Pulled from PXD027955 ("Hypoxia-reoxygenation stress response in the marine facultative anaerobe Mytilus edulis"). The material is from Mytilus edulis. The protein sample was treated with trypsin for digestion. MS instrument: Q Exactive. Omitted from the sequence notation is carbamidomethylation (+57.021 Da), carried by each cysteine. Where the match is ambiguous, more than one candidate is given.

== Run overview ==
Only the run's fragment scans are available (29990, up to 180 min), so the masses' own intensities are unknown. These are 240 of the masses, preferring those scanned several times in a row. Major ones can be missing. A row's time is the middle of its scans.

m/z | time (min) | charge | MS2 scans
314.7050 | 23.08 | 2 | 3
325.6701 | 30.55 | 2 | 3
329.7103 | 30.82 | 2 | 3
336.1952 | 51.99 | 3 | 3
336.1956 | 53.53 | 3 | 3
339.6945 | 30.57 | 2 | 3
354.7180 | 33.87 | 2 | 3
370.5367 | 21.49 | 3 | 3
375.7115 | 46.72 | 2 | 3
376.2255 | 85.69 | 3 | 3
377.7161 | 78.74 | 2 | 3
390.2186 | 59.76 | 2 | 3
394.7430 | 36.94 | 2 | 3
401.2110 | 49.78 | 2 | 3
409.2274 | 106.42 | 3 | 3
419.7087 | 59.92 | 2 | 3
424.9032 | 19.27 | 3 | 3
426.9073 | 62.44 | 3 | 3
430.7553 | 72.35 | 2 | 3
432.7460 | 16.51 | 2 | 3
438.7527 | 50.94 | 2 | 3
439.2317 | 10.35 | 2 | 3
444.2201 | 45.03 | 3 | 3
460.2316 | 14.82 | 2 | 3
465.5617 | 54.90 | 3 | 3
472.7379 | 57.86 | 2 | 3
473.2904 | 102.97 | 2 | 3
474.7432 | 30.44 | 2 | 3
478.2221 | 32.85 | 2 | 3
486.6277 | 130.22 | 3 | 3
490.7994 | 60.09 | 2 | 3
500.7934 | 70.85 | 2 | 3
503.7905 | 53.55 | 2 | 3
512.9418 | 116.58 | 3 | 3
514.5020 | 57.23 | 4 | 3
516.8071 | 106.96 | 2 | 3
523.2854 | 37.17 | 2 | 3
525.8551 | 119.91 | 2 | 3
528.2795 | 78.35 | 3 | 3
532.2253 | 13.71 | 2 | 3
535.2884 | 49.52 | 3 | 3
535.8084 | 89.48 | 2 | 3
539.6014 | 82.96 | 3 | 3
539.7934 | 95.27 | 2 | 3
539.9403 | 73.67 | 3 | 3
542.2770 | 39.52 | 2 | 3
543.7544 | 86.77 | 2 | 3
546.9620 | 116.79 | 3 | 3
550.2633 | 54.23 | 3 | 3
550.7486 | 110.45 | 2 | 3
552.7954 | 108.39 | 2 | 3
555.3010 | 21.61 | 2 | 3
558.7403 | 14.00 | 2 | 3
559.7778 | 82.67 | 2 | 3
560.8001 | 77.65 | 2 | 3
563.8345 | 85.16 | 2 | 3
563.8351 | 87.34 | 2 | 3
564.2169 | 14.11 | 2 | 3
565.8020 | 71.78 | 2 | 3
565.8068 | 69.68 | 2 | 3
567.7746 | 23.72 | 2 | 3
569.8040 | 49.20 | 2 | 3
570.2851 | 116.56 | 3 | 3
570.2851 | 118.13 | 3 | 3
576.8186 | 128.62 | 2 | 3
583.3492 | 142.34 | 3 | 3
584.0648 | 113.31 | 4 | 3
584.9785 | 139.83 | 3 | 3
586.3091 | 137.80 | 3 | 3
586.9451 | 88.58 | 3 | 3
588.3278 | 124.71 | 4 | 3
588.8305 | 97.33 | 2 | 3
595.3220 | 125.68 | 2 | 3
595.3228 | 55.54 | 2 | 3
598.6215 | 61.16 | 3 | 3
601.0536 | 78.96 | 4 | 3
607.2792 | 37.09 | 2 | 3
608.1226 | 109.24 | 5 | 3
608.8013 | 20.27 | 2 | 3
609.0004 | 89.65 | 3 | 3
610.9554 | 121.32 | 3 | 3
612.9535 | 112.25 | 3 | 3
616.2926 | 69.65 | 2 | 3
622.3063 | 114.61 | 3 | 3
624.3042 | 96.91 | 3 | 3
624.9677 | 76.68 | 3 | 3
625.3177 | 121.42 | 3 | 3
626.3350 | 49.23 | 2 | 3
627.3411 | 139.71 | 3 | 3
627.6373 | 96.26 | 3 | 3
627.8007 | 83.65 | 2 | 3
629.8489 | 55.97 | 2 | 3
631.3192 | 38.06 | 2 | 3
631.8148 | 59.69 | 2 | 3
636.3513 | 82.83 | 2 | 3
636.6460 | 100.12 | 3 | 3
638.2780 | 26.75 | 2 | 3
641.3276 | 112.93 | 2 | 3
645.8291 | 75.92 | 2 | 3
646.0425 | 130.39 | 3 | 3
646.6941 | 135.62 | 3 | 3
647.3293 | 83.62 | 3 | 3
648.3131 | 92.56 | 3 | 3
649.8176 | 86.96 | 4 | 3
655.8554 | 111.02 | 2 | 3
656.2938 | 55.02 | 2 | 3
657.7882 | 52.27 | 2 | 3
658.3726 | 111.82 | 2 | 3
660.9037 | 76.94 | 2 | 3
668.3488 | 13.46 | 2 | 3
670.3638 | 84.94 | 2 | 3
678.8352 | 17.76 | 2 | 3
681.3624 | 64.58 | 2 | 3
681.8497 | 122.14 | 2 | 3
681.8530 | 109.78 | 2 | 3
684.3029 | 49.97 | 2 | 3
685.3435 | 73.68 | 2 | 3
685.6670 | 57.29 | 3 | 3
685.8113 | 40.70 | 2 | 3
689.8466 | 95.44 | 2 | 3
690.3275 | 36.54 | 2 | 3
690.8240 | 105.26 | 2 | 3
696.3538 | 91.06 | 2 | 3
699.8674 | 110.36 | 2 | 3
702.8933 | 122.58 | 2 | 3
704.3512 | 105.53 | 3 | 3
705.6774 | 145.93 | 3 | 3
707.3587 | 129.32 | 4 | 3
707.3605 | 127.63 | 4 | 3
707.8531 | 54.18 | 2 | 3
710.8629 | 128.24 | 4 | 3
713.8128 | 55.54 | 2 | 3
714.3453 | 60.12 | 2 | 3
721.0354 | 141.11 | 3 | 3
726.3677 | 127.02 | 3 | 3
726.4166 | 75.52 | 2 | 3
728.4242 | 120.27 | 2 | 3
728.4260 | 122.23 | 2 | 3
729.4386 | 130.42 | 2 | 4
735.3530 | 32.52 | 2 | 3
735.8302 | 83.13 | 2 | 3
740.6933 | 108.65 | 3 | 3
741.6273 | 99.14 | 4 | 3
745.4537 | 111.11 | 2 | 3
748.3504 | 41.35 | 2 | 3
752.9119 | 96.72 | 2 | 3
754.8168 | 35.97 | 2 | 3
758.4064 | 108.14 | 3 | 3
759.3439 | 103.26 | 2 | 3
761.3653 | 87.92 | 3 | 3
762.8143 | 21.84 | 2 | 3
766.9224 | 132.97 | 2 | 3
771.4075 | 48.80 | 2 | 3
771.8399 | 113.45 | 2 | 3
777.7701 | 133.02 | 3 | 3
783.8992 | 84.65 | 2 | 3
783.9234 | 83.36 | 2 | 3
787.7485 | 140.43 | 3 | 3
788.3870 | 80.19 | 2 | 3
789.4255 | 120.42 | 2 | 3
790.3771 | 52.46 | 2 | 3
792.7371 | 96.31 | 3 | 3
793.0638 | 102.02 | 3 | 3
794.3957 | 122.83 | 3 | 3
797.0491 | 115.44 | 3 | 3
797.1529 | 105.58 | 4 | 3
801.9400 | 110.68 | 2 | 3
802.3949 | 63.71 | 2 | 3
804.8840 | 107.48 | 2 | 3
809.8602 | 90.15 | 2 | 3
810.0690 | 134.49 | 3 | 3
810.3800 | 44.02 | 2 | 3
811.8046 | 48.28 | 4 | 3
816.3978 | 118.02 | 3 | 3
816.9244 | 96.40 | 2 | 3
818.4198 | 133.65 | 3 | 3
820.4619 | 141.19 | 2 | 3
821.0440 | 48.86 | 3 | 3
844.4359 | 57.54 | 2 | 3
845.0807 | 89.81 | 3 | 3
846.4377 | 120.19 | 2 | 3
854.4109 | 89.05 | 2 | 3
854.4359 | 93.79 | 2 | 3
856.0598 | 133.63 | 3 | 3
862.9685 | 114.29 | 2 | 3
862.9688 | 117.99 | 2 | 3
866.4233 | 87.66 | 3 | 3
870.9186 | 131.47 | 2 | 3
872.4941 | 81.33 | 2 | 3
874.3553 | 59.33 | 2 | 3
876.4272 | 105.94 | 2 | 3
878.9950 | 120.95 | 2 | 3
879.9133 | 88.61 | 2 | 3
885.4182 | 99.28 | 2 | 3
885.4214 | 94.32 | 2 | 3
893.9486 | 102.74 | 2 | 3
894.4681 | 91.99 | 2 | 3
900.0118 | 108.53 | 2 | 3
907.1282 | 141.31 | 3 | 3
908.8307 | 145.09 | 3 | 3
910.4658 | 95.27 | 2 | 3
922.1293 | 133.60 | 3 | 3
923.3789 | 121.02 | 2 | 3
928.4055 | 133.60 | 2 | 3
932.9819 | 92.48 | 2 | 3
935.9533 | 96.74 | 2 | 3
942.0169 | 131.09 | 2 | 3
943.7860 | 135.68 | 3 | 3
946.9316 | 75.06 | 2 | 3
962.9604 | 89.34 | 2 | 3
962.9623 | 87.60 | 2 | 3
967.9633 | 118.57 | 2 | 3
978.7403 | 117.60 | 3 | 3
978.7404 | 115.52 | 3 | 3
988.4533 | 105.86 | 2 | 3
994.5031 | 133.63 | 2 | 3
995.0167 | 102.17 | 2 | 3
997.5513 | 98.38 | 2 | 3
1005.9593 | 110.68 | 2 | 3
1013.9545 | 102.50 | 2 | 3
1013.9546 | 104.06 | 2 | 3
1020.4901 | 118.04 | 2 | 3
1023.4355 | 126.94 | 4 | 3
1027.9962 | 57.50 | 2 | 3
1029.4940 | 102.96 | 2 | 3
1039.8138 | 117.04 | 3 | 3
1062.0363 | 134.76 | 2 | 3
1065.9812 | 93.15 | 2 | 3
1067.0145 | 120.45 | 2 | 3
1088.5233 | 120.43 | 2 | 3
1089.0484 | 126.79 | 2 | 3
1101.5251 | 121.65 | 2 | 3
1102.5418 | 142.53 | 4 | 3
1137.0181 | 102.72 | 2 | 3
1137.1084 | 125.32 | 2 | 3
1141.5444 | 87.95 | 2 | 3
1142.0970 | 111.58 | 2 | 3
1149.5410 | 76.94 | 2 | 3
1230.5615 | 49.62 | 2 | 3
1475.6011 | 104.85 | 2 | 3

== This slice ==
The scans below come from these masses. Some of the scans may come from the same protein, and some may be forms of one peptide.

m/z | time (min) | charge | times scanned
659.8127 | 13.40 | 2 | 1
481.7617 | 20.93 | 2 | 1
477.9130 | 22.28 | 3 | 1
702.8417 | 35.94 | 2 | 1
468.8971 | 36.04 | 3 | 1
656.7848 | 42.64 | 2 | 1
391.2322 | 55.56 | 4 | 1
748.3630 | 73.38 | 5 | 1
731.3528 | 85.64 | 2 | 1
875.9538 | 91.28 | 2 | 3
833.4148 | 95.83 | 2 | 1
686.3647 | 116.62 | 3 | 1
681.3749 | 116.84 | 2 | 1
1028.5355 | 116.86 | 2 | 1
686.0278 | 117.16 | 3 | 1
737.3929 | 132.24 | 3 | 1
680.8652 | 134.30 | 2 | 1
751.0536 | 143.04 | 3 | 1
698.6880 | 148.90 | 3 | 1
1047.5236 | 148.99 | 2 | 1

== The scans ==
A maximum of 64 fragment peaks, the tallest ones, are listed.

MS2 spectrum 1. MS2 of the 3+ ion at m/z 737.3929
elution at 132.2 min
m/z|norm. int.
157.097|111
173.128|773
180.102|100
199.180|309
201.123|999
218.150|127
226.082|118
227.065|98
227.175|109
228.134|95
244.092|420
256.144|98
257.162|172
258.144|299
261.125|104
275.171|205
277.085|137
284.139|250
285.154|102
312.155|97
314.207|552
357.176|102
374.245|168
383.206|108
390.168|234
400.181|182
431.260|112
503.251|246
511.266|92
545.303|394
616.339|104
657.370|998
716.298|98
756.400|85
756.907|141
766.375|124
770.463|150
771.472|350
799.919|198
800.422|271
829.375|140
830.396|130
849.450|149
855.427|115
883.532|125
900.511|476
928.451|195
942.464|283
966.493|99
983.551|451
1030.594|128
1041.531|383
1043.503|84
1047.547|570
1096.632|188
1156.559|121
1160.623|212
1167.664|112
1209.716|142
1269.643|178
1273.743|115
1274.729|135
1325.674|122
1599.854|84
Possible identities:
  GVQDIVSGEGTHFLIPWVQK, secure
Protein: Prohibitin (MEDL_50108, A0A8S3U687)
Labelled peaks: 157.097 = b2; 226.082 = internal GEG-H2O; 244.092 = internal GEG; 257.162 = a3; 258.144 = y2-NH3; 275.171 = y2; 285.154 = b3; 357.176 = internal QDI; 374.245 = y3; 383.206 = internal PWV; 400.181 = b4; 511.266 = internal PWVQ; 657.370 = y5; 770.463 = y6; 799.919 = y14++; 800.422 = y14++ isotope; 849.450 = y15++; 883.532 = y7; 942.464 = b10; 1030.594 = y8; 1043.503 = b11; 1167.664 = y9

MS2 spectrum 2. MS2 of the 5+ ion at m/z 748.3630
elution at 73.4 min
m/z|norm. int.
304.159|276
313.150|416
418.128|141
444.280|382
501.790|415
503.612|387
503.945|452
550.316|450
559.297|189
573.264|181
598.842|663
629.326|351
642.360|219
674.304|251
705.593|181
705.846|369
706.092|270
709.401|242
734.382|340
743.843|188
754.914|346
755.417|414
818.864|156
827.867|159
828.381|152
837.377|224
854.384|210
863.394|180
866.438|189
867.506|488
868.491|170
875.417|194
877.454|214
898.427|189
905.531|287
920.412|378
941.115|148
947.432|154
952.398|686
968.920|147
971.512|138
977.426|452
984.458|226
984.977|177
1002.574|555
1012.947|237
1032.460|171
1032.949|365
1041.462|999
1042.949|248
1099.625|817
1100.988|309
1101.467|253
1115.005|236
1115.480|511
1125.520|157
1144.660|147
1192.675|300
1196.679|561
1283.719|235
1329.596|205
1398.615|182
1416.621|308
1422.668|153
Possible identities:
  RSEEATYDYTLSHTANNAGFPQSPPPPVHQPVTK picked at isotope +1, favoured
  RSEEATYDYTLSHTANNAGFPQ[Deamidated]SPPPPVHQPVTK, outside chance
Protein: PXN (MEDL_15330, A0A8S3R120)
Labelled peaks under the best match: 313.150 = internal PQS; 444.280 = y4; 501.790 = y9++; 503.612 = y14+++; 503.945 = y14+++ isotope; 550.316 = y10++; 559.297 = internal PPVHQ; 573.264 = b5; 598.842 = y11++; 642.360 = y12++; 674.304 = b6; 709.401 = y6; 754.914 = y14++; 755.417 = y14++ isotope; 818.864 = b14-H2O++; 827.867 = b14++; 837.377 = b7; 854.384 = b15-H2O++; 863.394 = b15++; 905.531 = y8; 920.412 = b16++; 952.398 = b8; 968.920 = b17-NH3++; 977.426 = b17++; 1002.574 = y9; 1012.947 = b18++; 1032.460 = b19-H2O++; 1032.949 = b19-NH3++; 1041.462 = b19++; 1099.625 = y10; 1115.005 = b20++; 1115.480 = b9; 1196.679 = y11; 1283.719 = y12; 1329.596 = b11; 1398.615 = b12-H2O; 1416.621 = b12

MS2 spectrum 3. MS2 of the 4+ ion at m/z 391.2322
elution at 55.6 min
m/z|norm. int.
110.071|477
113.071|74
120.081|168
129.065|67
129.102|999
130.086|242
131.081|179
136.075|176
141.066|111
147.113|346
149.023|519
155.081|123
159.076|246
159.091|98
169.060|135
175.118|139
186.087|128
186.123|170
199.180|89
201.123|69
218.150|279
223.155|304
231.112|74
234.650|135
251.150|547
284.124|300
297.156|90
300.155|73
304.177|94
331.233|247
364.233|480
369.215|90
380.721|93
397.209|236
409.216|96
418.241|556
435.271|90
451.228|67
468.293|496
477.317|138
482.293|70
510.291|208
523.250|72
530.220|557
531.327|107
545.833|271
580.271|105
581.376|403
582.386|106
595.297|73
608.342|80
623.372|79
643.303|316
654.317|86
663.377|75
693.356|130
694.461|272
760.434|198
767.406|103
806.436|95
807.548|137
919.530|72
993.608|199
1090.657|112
Possible identities:
  TGQGKPGELLIHIAK, secure
Protein: UspA domain-containing protein (MEDL_21699, A0A8S3RL47)
Labelled peaks: 110.071 = immonium H; 129.102 = y1-H2O; 130.086 = y1-NH3; 131.081 = a2; 141.066 = b2-H2O; 147.113 = y1; 159.076 = b2; 201.123 = y2-NH3; 218.150 = y2; 234.650 = y4++; 284.124 = internal PGE; 300.155 = internal GEL; 331.233 = y3; 364.233 = internal LIH; 397.209 = internal PGEL; 435.271 = internal IHIA; 468.293 = y4; 477.317 = internal LLIH; 510.291 = internal PGELL; 545.833 = y10++; 581.376 = y5; 623.372 = internal PGELLI; 694.461 = y6; 807.548 = y7; 993.608 = y9; 1090.657 = y10

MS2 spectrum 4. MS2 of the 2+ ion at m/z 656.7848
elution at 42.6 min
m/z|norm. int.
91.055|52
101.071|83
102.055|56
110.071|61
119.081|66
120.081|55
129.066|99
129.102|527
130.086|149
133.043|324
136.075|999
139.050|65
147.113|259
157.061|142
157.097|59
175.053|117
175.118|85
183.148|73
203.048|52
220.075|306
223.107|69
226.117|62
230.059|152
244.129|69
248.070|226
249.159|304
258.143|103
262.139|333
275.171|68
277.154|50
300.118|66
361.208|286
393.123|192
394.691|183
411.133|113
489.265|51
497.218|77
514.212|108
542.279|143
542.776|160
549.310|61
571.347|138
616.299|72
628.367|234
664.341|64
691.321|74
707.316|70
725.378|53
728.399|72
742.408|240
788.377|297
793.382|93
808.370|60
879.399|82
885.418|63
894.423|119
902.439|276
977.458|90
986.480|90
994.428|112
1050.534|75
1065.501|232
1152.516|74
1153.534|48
Possible identities:
  CSYCNGPIVDK, secure
Protein: PXN (MEDL_15330, A0A8S3R120)
Labelled peaks: 129.102 = y1-H2O; 130.086 = y1-NH3; 133.043 = a1; 136.075 = immonium Y; 147.113 = y1; 220.075 = a2; 230.059 = b2-H2O; 244.129 = y2-H2O; 248.070 = b2; 262.139 = y2; 361.208 = y3; 393.123 = b3-H2O; 411.133 = b3; 571.347 = y5; 628.367 = y6; 725.378 = y7-NH3; 742.408 = y7; 885.418 = y8-NH3; 902.439 = y8; 1065.501 = y9

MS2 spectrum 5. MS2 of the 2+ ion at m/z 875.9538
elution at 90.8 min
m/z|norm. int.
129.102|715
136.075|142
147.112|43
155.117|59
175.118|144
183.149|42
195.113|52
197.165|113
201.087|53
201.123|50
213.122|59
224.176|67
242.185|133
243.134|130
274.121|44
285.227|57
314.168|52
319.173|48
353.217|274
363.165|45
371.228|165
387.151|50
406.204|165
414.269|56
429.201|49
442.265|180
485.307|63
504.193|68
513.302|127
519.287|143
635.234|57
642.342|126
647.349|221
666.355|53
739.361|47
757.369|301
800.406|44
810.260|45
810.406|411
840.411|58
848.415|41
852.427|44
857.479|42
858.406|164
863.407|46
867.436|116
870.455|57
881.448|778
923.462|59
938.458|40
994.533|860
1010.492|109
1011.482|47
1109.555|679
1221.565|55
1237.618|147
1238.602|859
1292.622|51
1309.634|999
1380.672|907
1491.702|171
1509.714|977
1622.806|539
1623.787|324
Possible identities:
  KLEAAEDIAYQLSGSR, secure
Protein: Prohibitin (MEDL_50108, A0A8S3U687)
Labelled peaks: 136.075 = immonium Y; 175.118 = y1; 201.087 = internal EA; 201.123 = internal LS; 224.176 = b2-H2O; 242.185 = b2; 243.134 = internal LE; 314.168 = internal LEA; 319.173 = y3; 353.217 = b3-H2O; 363.165 = internal AYQ; 371.228 = b3; 387.151 = internal AAED; 406.204 = y4; 414.269 = a4; 442.265 = b4; 485.307 = a5; 513.302 = b5; 519.287 = y5; 642.342 = b6; 647.349 = y6; 739.361 = b7-H2O; 757.369 = b7; 810.406 = y7; 867.436 = p-NH3++; 870.455 = b8; 881.448 = y8; 994.533 = y9; 1109.555 = y10; 1221.565 = y11-NH3; 1238.602 = y11; 1292.622 = y12-NH3; 1309.634 = y12; 1380.672 = y13; 1491.702 = y14-H2O; 1509.714 = y14; 1622.806 = y15

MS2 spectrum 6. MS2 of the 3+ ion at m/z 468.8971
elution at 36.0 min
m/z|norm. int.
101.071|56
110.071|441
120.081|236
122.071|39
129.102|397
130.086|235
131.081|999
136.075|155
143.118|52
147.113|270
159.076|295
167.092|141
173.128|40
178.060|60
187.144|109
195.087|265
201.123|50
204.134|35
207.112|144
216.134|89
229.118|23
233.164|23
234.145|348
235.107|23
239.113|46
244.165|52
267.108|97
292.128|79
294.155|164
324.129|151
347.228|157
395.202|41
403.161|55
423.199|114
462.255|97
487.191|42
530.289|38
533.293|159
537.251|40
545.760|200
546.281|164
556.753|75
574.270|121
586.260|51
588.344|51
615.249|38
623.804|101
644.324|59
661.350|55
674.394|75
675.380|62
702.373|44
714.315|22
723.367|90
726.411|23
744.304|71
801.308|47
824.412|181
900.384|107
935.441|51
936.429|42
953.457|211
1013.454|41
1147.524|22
Possible identities:
  SAVGHEYQADLSK, secure
Protein: CTTN (MEDL_12100, A0A8S3QNT9)
Labelled peaks: 101.071 = immonium Q; 110.071 = immonium H; 129.102 = y1-H2O; 130.086 = y1-NH3; 131.081 = a2; 136.075 = immonium Y; 147.113 = y1; 159.076 = b2; 167.092 = internal GH-CO; 173.128 = internal LS-CO; 195.087 = internal GH; 201.123 = internal LS; 216.134 = y2-H2O; 229.118 = internal DL; 234.145 = y2; 239.113 = internal HE-CO; 267.108 = internal HE; 292.128 = internal YQ; 294.155 = internal VGH; 324.129 = internal GHE; 347.228 = y3; 423.199 = internal VGHE; 462.255 = y4; 487.191 = internal GHEY; 533.293 = y5; 537.251 = y9-NH3++; 545.760 = y9++; 574.270 = y10++; 623.804 = y11++; 644.324 = y6-NH3; 661.350 = y6; 824.412 = y7; 935.441 = y8-H2O; 936.429 = y8-NH3; 953.457 = y8

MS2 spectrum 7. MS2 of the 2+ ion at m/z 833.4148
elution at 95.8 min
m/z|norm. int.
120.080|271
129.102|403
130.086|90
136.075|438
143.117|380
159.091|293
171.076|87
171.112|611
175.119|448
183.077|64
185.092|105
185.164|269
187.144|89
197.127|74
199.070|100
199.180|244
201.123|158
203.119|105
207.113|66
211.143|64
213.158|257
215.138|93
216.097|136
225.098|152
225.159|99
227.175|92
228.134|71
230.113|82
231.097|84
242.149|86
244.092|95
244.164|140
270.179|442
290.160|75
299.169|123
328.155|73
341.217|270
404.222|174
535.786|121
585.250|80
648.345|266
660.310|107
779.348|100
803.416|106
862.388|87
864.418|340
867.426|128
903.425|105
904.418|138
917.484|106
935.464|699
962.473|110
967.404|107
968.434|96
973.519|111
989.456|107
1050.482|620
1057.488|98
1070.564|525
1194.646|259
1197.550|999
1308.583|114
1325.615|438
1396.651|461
Possible identities:
  AVVAQFDASEMITQR, secure
Protein: Prohibitin (MEDL_50108, A0A8S3U687)
Labelled peaks: 120.080 = immonium F; 143.117 = a2; 171.112 = b2; 175.119 = y1; 187.144 = internal IT-CO; 197.127 = internal IT-H2O; 215.138 = internal IT; 230.113 = internal TQ; 270.179 = b3; 299.169 = internal VAQ; 341.217 = b4; 404.222 = y3; 648.345 = y5; 864.418 = y7; 935.464 = y8; 1050.482 = y9; 1197.550 = y10; 1308.583 = y11-NH3; 1325.615 = y11; 1396.651 = y12

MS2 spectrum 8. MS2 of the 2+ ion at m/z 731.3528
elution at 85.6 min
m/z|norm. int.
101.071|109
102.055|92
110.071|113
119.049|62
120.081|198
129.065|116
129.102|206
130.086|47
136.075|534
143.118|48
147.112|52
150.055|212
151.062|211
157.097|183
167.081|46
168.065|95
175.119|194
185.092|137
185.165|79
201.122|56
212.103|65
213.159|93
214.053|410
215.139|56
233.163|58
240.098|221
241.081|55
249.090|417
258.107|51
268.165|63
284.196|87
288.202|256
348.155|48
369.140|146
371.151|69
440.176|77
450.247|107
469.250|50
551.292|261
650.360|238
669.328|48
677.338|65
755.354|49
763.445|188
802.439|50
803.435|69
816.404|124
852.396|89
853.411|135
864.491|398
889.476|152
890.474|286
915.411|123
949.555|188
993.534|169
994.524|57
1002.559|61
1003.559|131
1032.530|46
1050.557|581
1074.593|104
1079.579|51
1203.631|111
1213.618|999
Possible identities:
  TM[Oxidation]YGETLVTGFAR, secure
Protein: E6.4.1.4B (MEDL_6467, A0A8S3QBH6)
Labelled peaks: 102.055 = immonium E; 120.081 = immonium F; 136.075 = immonium Y; 175.119 = y1; 185.092 = b2-CH4SO; 185.165 = internal LV-CO; 201.122 = internal VT; 213.159 = internal LV; 215.139 = internal TL; 249.090 = b2; 348.155 = b3-CH4SO; 450.247 = y4; 551.292 = y5; 650.360 = y6; 763.445 = y7; 864.491 = y8; 993.534 = y9; 1050.557 = y10; 1213.618 = y11

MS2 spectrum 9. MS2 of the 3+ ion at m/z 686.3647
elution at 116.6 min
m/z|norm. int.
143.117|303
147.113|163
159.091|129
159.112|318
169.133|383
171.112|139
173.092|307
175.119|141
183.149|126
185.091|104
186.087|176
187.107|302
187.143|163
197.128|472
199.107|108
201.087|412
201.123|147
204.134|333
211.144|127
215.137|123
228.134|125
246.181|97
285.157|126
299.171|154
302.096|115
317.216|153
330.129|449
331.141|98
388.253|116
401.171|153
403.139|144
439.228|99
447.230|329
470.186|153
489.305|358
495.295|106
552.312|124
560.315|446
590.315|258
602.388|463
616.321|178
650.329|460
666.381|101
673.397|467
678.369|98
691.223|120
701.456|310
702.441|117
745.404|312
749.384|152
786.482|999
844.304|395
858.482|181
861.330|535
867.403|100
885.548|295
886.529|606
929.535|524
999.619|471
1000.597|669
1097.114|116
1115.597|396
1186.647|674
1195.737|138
Possible identities:
  GLCGACNQPVIGQVITALGK picked at isotope +1, secure
Protein: PXN (MEDL_15330, A0A8S3R120)
Labelled peaks: 143.117 = a2; 147.113 = y1; 159.112 = y3++; 171.112 = b2; 187.107 = y2-NH3; 204.134 = y2; 285.157 = internal GQV; 299.171 = internal IGQ; 317.216 = y3; 331.141 = b3; 388.253 = y4; 403.139 = internal CNQ; 439.228 = internal NQPV; 489.305 = y5; 495.295 = internal PVIGQ; 602.388 = y6; 701.456 = y7; 844.304 = b8-NH3; 861.330 = b8; 886.529 = y9; 999.619 = y10; 1195.737 = y12

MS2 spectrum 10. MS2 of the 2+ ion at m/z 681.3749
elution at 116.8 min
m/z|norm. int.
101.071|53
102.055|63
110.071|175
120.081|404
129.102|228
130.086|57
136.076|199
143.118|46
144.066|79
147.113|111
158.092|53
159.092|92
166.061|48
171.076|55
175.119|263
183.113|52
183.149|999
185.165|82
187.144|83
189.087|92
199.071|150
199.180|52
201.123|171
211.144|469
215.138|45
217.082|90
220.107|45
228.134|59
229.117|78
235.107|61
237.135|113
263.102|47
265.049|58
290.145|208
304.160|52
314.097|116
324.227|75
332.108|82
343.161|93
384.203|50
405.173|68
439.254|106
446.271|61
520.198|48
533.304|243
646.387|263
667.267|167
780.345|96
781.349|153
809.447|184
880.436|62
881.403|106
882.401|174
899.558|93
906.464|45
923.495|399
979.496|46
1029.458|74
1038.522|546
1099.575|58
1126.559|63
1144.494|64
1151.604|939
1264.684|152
Possible identities:
  PILDNYISALSR, secure
Protein: PXN (MEDL_15330, A0A8S3R120)
Labelled peaks: 136.076 = immonium Y; 158.092 = y1-NH3; 175.119 = y1; 183.113 = internal IS-H2O; 183.149 = a2; 201.123 = internal IS; 211.144 = b2; 229.117 = internal LD; 324.227 = b3; 343.161 = internal LDN; 439.254 = b4; 446.271 = y4; 533.304 = y5; 646.387 = y6; 809.447 = y7; 906.464 = y8-NH3; 923.495 = y8; 1038.522 = y9; 1151.604 = y10; 1264.684 = y11

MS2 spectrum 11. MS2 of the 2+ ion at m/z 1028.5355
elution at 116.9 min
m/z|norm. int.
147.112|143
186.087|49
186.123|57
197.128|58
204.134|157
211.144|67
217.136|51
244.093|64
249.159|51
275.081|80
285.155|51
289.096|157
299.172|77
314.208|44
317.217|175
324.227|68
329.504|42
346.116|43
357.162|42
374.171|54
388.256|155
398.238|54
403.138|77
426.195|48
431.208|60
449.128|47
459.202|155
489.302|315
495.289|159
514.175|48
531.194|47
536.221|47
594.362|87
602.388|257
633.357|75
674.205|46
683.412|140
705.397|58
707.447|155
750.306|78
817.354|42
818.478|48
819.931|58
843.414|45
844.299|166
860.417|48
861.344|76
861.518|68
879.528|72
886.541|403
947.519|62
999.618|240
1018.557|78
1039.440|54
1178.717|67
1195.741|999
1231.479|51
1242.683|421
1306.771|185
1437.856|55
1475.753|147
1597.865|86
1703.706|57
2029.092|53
Possible identities:
  GLCGACNQPVIGQVITALGK, secure
Protein: PXN (MEDL_15330, A0A8S3R120)
Labelled peaks: 147.112 = y1; 186.087 = internal GQ; 186.123 = y2-H2O; 197.128 = internal PV; 204.134 = y2; 275.081 = internal CN; 285.155 = internal GQV; 289.096 = internal CGA; 299.172 = internal IGQ; 314.208 = internal VIT; 317.217 = y3; 346.116 = internal ACN; 388.256 = y4; 398.238 = internal VIGQ; 403.138 = internal CNQ; 431.208 = a5; 449.128 = internal CGAC; 459.202 = b5; 489.302 = y5; 495.289 = internal PVIGQ; 594.362 = internal PVIGQV; 602.388 = y6; 844.299 = b8-NH3; 861.344 = b8; 886.541 = y9; 999.618 = y10; 1039.440 = b10-H2O; 1178.717 = y12-NH3; 1195.741 = y12; 1306.771 = y13-NH3; 1437.856 = y14; 1597.865 = y15

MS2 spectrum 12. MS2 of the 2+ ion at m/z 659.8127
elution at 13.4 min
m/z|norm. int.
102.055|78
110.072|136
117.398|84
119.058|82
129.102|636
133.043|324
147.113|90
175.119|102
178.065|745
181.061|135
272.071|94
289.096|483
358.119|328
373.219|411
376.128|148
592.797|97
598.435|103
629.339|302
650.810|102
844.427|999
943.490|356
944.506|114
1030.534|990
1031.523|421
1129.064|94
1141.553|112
Possible identities:
  CQSVSQQQPTR, secure
Protein: SOS (MEDL_49197, A0A8S3U251)
Labelled peaks: 133.043 = a1; 175.119 = y1; 272.071 = b2-NH3; 289.096 = b2; 358.119 = b3-H2O; 373.219 = y3; 376.128 = b3; 629.339 = y5; 650.810 = p-H2O++; 844.427 = y7; 943.490 = y8; 1030.534 = y9; 1141.553 = y10-NH3

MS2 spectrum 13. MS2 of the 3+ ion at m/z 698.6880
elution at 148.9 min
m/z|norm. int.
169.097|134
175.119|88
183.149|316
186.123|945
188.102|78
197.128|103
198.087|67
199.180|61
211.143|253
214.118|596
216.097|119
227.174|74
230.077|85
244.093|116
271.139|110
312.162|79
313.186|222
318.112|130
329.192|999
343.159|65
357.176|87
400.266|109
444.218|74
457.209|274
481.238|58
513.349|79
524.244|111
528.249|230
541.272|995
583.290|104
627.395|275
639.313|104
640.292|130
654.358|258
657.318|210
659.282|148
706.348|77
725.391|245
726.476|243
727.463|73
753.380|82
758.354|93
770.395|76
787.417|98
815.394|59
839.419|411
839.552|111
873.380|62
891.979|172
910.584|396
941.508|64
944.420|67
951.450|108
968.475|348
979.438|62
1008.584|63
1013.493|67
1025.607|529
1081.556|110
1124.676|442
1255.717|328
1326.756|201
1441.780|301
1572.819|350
Possible identities:
  NTVDNLLDQLENALPDGPR, secure
Protein: PXN (MEDL_15330, A0A8S3R120)
Labelled peaks: 175.119 = y1; 188.102 = a2; 198.087 = b2-H2O; 216.097 = b2; 271.139 = y5++; 312.162 = y3-NH3; 329.192 = y3; 343.159 = internal DNL; 357.176 = internal LDQ; 444.218 = y4; 524.244 = y5-NH3; 541.272 = y5; 639.313 = b6-H2O; 640.292 = b6-NH3; 654.358 = y6; 657.318 = b6; 725.391 = y7; 753.380 = b7-NH3; 770.395 = b7; 951.450 = y9-NH3; 968.475 = y9; 1013.493 = b9; 1081.556 = y10

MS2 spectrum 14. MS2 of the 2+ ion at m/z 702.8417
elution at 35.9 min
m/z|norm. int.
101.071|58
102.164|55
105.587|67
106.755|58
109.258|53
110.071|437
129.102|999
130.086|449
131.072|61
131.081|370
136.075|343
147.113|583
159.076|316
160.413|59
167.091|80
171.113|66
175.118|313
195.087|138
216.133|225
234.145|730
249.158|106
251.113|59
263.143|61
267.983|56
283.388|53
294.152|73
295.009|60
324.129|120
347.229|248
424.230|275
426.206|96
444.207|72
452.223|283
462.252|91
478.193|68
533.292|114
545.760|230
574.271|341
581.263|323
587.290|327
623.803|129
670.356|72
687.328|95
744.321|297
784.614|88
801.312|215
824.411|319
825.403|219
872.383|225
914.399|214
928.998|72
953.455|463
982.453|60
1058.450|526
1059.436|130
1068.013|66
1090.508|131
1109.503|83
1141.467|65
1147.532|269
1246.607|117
The same neutral mass as scan 6, at another charge and at about the same time. Shared peaks include scan 6's y3, y4, y5, y7, y8, y9++, y10++ and y11++.
Possible identities:
  SAVGHEYQADLSK, secure
Protein: CTTN (MEDL_12100, A0A8S3QNT9)
Labelled peaks: 101.071 = immonium Q; 110.071 = immonium H; 129.102 = y1-H2O; 130.086 = y1-NH3; 131.081 = a2; 136.075 = immonium Y; 147.113 = y1; 159.076 = b2; 167.091 = internal GH-CO; 171.113 = internal AV; 195.087 = internal GH; 216.133 = y2-H2O; 234.145 = y2; 324.129 = internal GHE; 347.229 = y3; 424.230 = a5; 452.223 = b5; 462.252 = y4; 478.193 = internal YQAD; 533.292 = y5; 545.760 = y9++; 574.271 = y10++; 581.263 = b6; 623.803 = y11++; 744.321 = b7; 824.411 = y7; 872.383 = b8; 953.455 = y8; 1058.450 = b10; 1090.508 = y9; 1147.532 = y10; 1246.607 = y11

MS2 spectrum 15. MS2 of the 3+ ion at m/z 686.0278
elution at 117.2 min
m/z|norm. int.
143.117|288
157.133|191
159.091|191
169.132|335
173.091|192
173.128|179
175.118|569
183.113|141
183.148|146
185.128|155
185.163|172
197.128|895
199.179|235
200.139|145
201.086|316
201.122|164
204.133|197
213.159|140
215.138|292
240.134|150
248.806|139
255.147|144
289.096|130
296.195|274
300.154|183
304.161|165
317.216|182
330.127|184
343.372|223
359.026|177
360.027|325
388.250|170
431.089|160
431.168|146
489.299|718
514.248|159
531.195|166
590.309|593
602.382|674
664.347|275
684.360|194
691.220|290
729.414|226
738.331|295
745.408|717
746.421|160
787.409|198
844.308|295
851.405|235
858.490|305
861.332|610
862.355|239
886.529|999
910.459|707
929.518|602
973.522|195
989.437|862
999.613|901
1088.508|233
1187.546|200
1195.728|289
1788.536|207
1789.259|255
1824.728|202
The same neutral mass as scan 11, in a different charge state and at about the same time. Shared peaks include that scan's y2, y3, y4, y5, y6, y9, y10 and y12.
Possible identities:
  GLCGACNQPVIGQVITALGK, probable
Protein: PXN (MEDL_15330, A0A8S3R120)
Labelled peaks: 143.117 = a2; 204.133 = y2; 289.096 = internal CGA; 317.216 = y3; 388.250 = y4; 489.299 = y5; 602.382 = y6; 844.308 = b8-NH3; 861.332 = b8; 886.529 = y9; 999.613 = y10; 1195.728 = y12

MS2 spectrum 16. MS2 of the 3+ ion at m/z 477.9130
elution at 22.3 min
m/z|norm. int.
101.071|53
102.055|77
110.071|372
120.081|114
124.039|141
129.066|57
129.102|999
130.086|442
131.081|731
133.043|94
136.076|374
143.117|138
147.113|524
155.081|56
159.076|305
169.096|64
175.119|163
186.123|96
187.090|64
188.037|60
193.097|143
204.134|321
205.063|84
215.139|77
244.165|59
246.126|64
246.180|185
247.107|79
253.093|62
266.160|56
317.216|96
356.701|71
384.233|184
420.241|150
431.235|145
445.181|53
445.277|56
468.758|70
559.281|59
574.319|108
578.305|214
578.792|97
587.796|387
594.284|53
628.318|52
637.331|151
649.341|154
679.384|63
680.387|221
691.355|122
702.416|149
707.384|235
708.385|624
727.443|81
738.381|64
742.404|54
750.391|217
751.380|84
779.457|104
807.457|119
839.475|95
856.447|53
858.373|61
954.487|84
Possible identities:
  SAVGYDHKEQLGK, secure
Protein: CTTN (MEDL_12100, A0A8S3QNT9)
Labelled peaks: 101.071 = immonium Q; 102.055 = immonium E; 110.071 = immonium H; 129.102 = y1-H2O; 130.086 = y1-NH3; 131.081 = a2; 136.076 = immonium Y; 147.113 = y1; 159.076 = b2; 186.123 = y2-H2O; 204.134 = y2; 253.093 = internal DH; 266.160 = internal HK; 317.216 = y3; 420.241 = y7++; 445.277 = y4; 559.281 = y9++; 574.319 = y5; 578.792 = y10-H2O++; 587.796 = y10++; 637.331 = y11++; 702.416 = y6; 839.475 = y7

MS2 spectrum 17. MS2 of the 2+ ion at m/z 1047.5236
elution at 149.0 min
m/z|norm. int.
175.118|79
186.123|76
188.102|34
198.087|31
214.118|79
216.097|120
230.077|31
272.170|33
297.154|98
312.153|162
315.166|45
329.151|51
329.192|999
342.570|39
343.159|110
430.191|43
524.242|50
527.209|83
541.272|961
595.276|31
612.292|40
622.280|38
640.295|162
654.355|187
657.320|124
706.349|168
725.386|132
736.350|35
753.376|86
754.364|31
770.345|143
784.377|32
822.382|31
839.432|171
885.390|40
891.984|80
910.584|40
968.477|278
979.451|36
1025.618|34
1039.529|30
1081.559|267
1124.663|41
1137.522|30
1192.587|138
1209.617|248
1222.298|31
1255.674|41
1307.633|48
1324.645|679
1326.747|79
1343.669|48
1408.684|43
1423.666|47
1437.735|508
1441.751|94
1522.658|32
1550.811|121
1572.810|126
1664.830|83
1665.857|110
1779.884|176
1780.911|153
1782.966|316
The same neutral mass as scan 13, at another charge and at about the same time. Shared peaks include that scan's b6, y1, y3, y5, y6, y7, y9 and y10.
Possible identities:
  NTVDNLLDQLENALPDGPR, secure
Protein: PXN (MEDL_15330, A0A8S3R120)
Labelled peaks: 175.118 = y1; 188.102 = a2; 198.087 = b2-H2O; 216.097 = b2; 230.077 = internal DN; 272.170 = y2; 297.154 = b3-H2O; 315.166 = b3; 329.192 = y3; 343.159 = internal DNL; 430.191 = b4; 524.242 = y5-NH3; 527.209 = b5-NH3; 541.272 = y5; 640.295 = b6-NH3; 654.355 = y6; 657.320 = b6; 725.386 = y7; 753.376 = b7-NH3; 839.432 = y8; 968.477 = y9; 1081.559 = y10; 1192.587 = y11-NH3; 1209.617 = y11; 1307.633 = y12-NH3; 1324.645 = y12; 1423.666 = b13-NH3; 1437.735 = y13; 1550.811 = y14; 1779.884 = y16

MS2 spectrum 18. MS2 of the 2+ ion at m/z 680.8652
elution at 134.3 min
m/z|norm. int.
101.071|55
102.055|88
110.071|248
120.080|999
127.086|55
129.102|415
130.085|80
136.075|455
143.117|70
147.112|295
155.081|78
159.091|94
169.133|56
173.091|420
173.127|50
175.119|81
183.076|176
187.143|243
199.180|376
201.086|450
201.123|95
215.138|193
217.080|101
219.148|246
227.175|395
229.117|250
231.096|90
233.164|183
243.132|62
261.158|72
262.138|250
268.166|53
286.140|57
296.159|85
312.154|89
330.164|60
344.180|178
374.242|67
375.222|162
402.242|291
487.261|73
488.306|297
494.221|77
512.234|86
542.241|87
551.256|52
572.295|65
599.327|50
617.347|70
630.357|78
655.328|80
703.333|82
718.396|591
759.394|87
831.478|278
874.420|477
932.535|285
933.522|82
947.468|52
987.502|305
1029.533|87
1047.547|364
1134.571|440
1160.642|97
Possible identities:
  EALDTITELLDK, secure
Protein: SCRN (MEDL_40360, A0A8S3T0W3)
Labelled peaks: 102.055 = a1; 129.102 = y1-H2O; 130.085 = y1-NH3; 147.112 = y1; 173.091 = a2; 183.076 = b2-H2O; 201.086 = b2; 262.138 = y2; 296.159 = b3-H2O; 312.154 = internal LDT-H2O; 330.164 = internal LDT; 344.180 = internal ITE; 375.222 = y3; 488.306 = y4; 512.234 = b5-H2O; 617.347 = y5; 718.396 = y6; 831.478 = y7; 1029.533 = y9-H2O; 1047.547 = y9; 1160.642 = y10

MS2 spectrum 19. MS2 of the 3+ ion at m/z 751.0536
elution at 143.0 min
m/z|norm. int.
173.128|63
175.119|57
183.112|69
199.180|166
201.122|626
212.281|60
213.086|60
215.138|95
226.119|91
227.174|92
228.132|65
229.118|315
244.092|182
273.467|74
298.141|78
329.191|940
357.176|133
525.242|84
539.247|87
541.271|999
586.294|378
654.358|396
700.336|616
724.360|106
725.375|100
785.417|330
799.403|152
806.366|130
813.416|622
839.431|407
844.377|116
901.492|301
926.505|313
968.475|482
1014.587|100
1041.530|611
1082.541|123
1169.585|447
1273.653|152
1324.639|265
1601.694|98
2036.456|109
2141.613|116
Possible identities:
  RNTVDNLLDQLENALPDGPR picked at isotope +1, secure
Protein: PXN (MEDL_15330, A0A8S3R120)
Labelled peaks: 173.128 = internal TV-CO; 175.119 = y1; 183.112 = internal TV-H2O; 199.180 = internal LL-CO; 201.122 = internal TV; 213.086 = internal PD; 227.174 = internal LL; 228.132 = internal NL; 229.118 = internal LD; 244.092 = internal DQ; 329.191 = y3; 357.176 = internal LDQ; 541.271 = y5; 586.294 = b5; 654.358 = y6; 700.336 = b6; 813.416 = b7; 839.431 = y8; 926.505 = b8; 968.475 = y9; 1041.530 = b9; 1169.585 = b10; 1324.639 = y12

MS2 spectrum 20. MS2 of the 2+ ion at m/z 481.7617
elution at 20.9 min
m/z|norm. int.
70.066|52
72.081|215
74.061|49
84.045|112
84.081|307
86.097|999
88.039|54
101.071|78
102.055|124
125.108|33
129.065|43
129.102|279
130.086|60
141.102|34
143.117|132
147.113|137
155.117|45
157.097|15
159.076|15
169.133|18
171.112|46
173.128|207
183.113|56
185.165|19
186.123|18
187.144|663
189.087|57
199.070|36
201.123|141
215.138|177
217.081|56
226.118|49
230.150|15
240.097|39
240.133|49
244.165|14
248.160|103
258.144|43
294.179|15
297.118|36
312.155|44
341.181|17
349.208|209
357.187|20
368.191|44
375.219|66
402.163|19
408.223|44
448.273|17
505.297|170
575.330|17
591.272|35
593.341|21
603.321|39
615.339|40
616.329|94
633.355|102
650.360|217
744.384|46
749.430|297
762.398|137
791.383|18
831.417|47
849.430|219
Possible identities:
  LSEQGVTTK, secure
Protein: PXN (MEDL_15330, A0A8S3R120)
Labelled peaks: 72.081 = immonium V; 74.061 = immonium T; 84.045 = immonium E-H2O; 84.081 = immonium K-NH3; 86.097 = immonium L/I; 101.071 = immonium Q; 102.055 = immonium E; 129.102 = y1-H2O; 130.086 = y1-NH3; 147.113 = y1; 157.097 = internal GV; 173.128 = a2; 183.113 = b2-H2O; 189.087 = internal SE-CO; 199.070 = internal SE-H2O; 201.123 = b2; 217.081 = internal SE; 230.150 = y2-H2O; 240.133 = internal GVT-H2O; 248.160 = y2; 258.144 = internal GVT; 312.155 = b3-H2O; 349.208 = y3; 402.163 = internal SEQG; 448.273 = y4; 505.297 = y5; 615.339 = y6-H2O; 616.329 = y6-NH3; 633.355 = y6; 744.384 = y7-H2O; 762.398 = y7; 831.417 = y8-H2O; 849.430 = y8

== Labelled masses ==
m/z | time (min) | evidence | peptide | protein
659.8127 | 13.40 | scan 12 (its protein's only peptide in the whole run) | CQSVSQQQPTR | SOS (A0A8S3U251) (rests on one peptide)
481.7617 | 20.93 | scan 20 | LSEQGVTTK | PXN (A0A8S3R120)
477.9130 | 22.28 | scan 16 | SAVGYDHKEQLGK | CTTN (A0A8S3QNT9)
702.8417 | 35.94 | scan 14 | SAVGHEYQADLSK | CTTN (A0A8S3QNT9)
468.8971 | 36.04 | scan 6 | SAVGHEYQADLSK | CTTN (A0A8S3QNT9)
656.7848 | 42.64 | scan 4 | CSYCNGPIVDK | PXN (A0A8S3R120)
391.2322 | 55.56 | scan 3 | TGQGKPGELLIHIAK | UspA domain-containing protein (A0A8S3RL47)
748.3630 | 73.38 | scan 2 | RSEEATYDYTLSHTANNAGFPQSPPPPVHQPVTK picked at isotope +1 (uncertain) | PXN (A0A8S3R120)
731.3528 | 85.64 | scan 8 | TM[Oxidation]YGETLVTGFAR | E6.4.1.4B (A0A8S3QBH6)
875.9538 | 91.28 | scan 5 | KLEAAEDIAYQLSGSR | Prohibitin (A0A8S3U687)
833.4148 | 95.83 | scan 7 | AVVAQFDASEMITQR | Prohibitin (A0A8S3U687)
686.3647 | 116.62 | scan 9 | GLCGACNQPVIGQVITALGK picked at isotope +1 | PXN (A0A8S3R120)
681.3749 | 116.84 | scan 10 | PILDNYISALSR | PXN (A0A8S3R120)
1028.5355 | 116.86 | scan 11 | GLCGACNQPVIGQVITALGK | PXN (A0A8S3R120)
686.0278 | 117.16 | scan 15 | GLCGACNQPVIGQVITALGK | PXN (A0A8S3R120)
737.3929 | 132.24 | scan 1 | GVQDIVSGEGTHFLIPWVQK | Prohibitin (A0A8S3U687)
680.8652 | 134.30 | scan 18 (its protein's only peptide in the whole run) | EALDTITELLDK | SCRN (A0A8S3T0W3) (rests on one peptide)
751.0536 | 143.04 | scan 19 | RNTVDNLLDQLENALPDGPR picked at isotope +1 | PXN (A0A8S3R120)
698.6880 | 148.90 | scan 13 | NTVDNLLDQLENALPDGPR | PXN (A0A8S3R120)
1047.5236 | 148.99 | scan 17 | NTVDNLLDQLENALPDGPR | PXN (A0A8S3R120)

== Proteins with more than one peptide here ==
- Scans 1, 5 and 7: 3 peptides of Prohibitin (MEDL_50108, A0A8S3U687). These scans cover residues 42-61, 127-141 and 223-238 of its 255 residues.
- Scans 2, 4, 9, 10, 11, 13, 15, 17, 19 and 20: 7 peptides of PXN (MEDL_15330, A0A8S3R120). These scans cover residues 41-94, 176-184, 187-206, 248-258 and 313-324 of its 422 residues.
- Scans 6, 14 and 16: 2 peptides of CTTN (MEDL_12100, A0A8S3QNT9). These scans cover residues 124-136 and 198-210 of its 441 residues.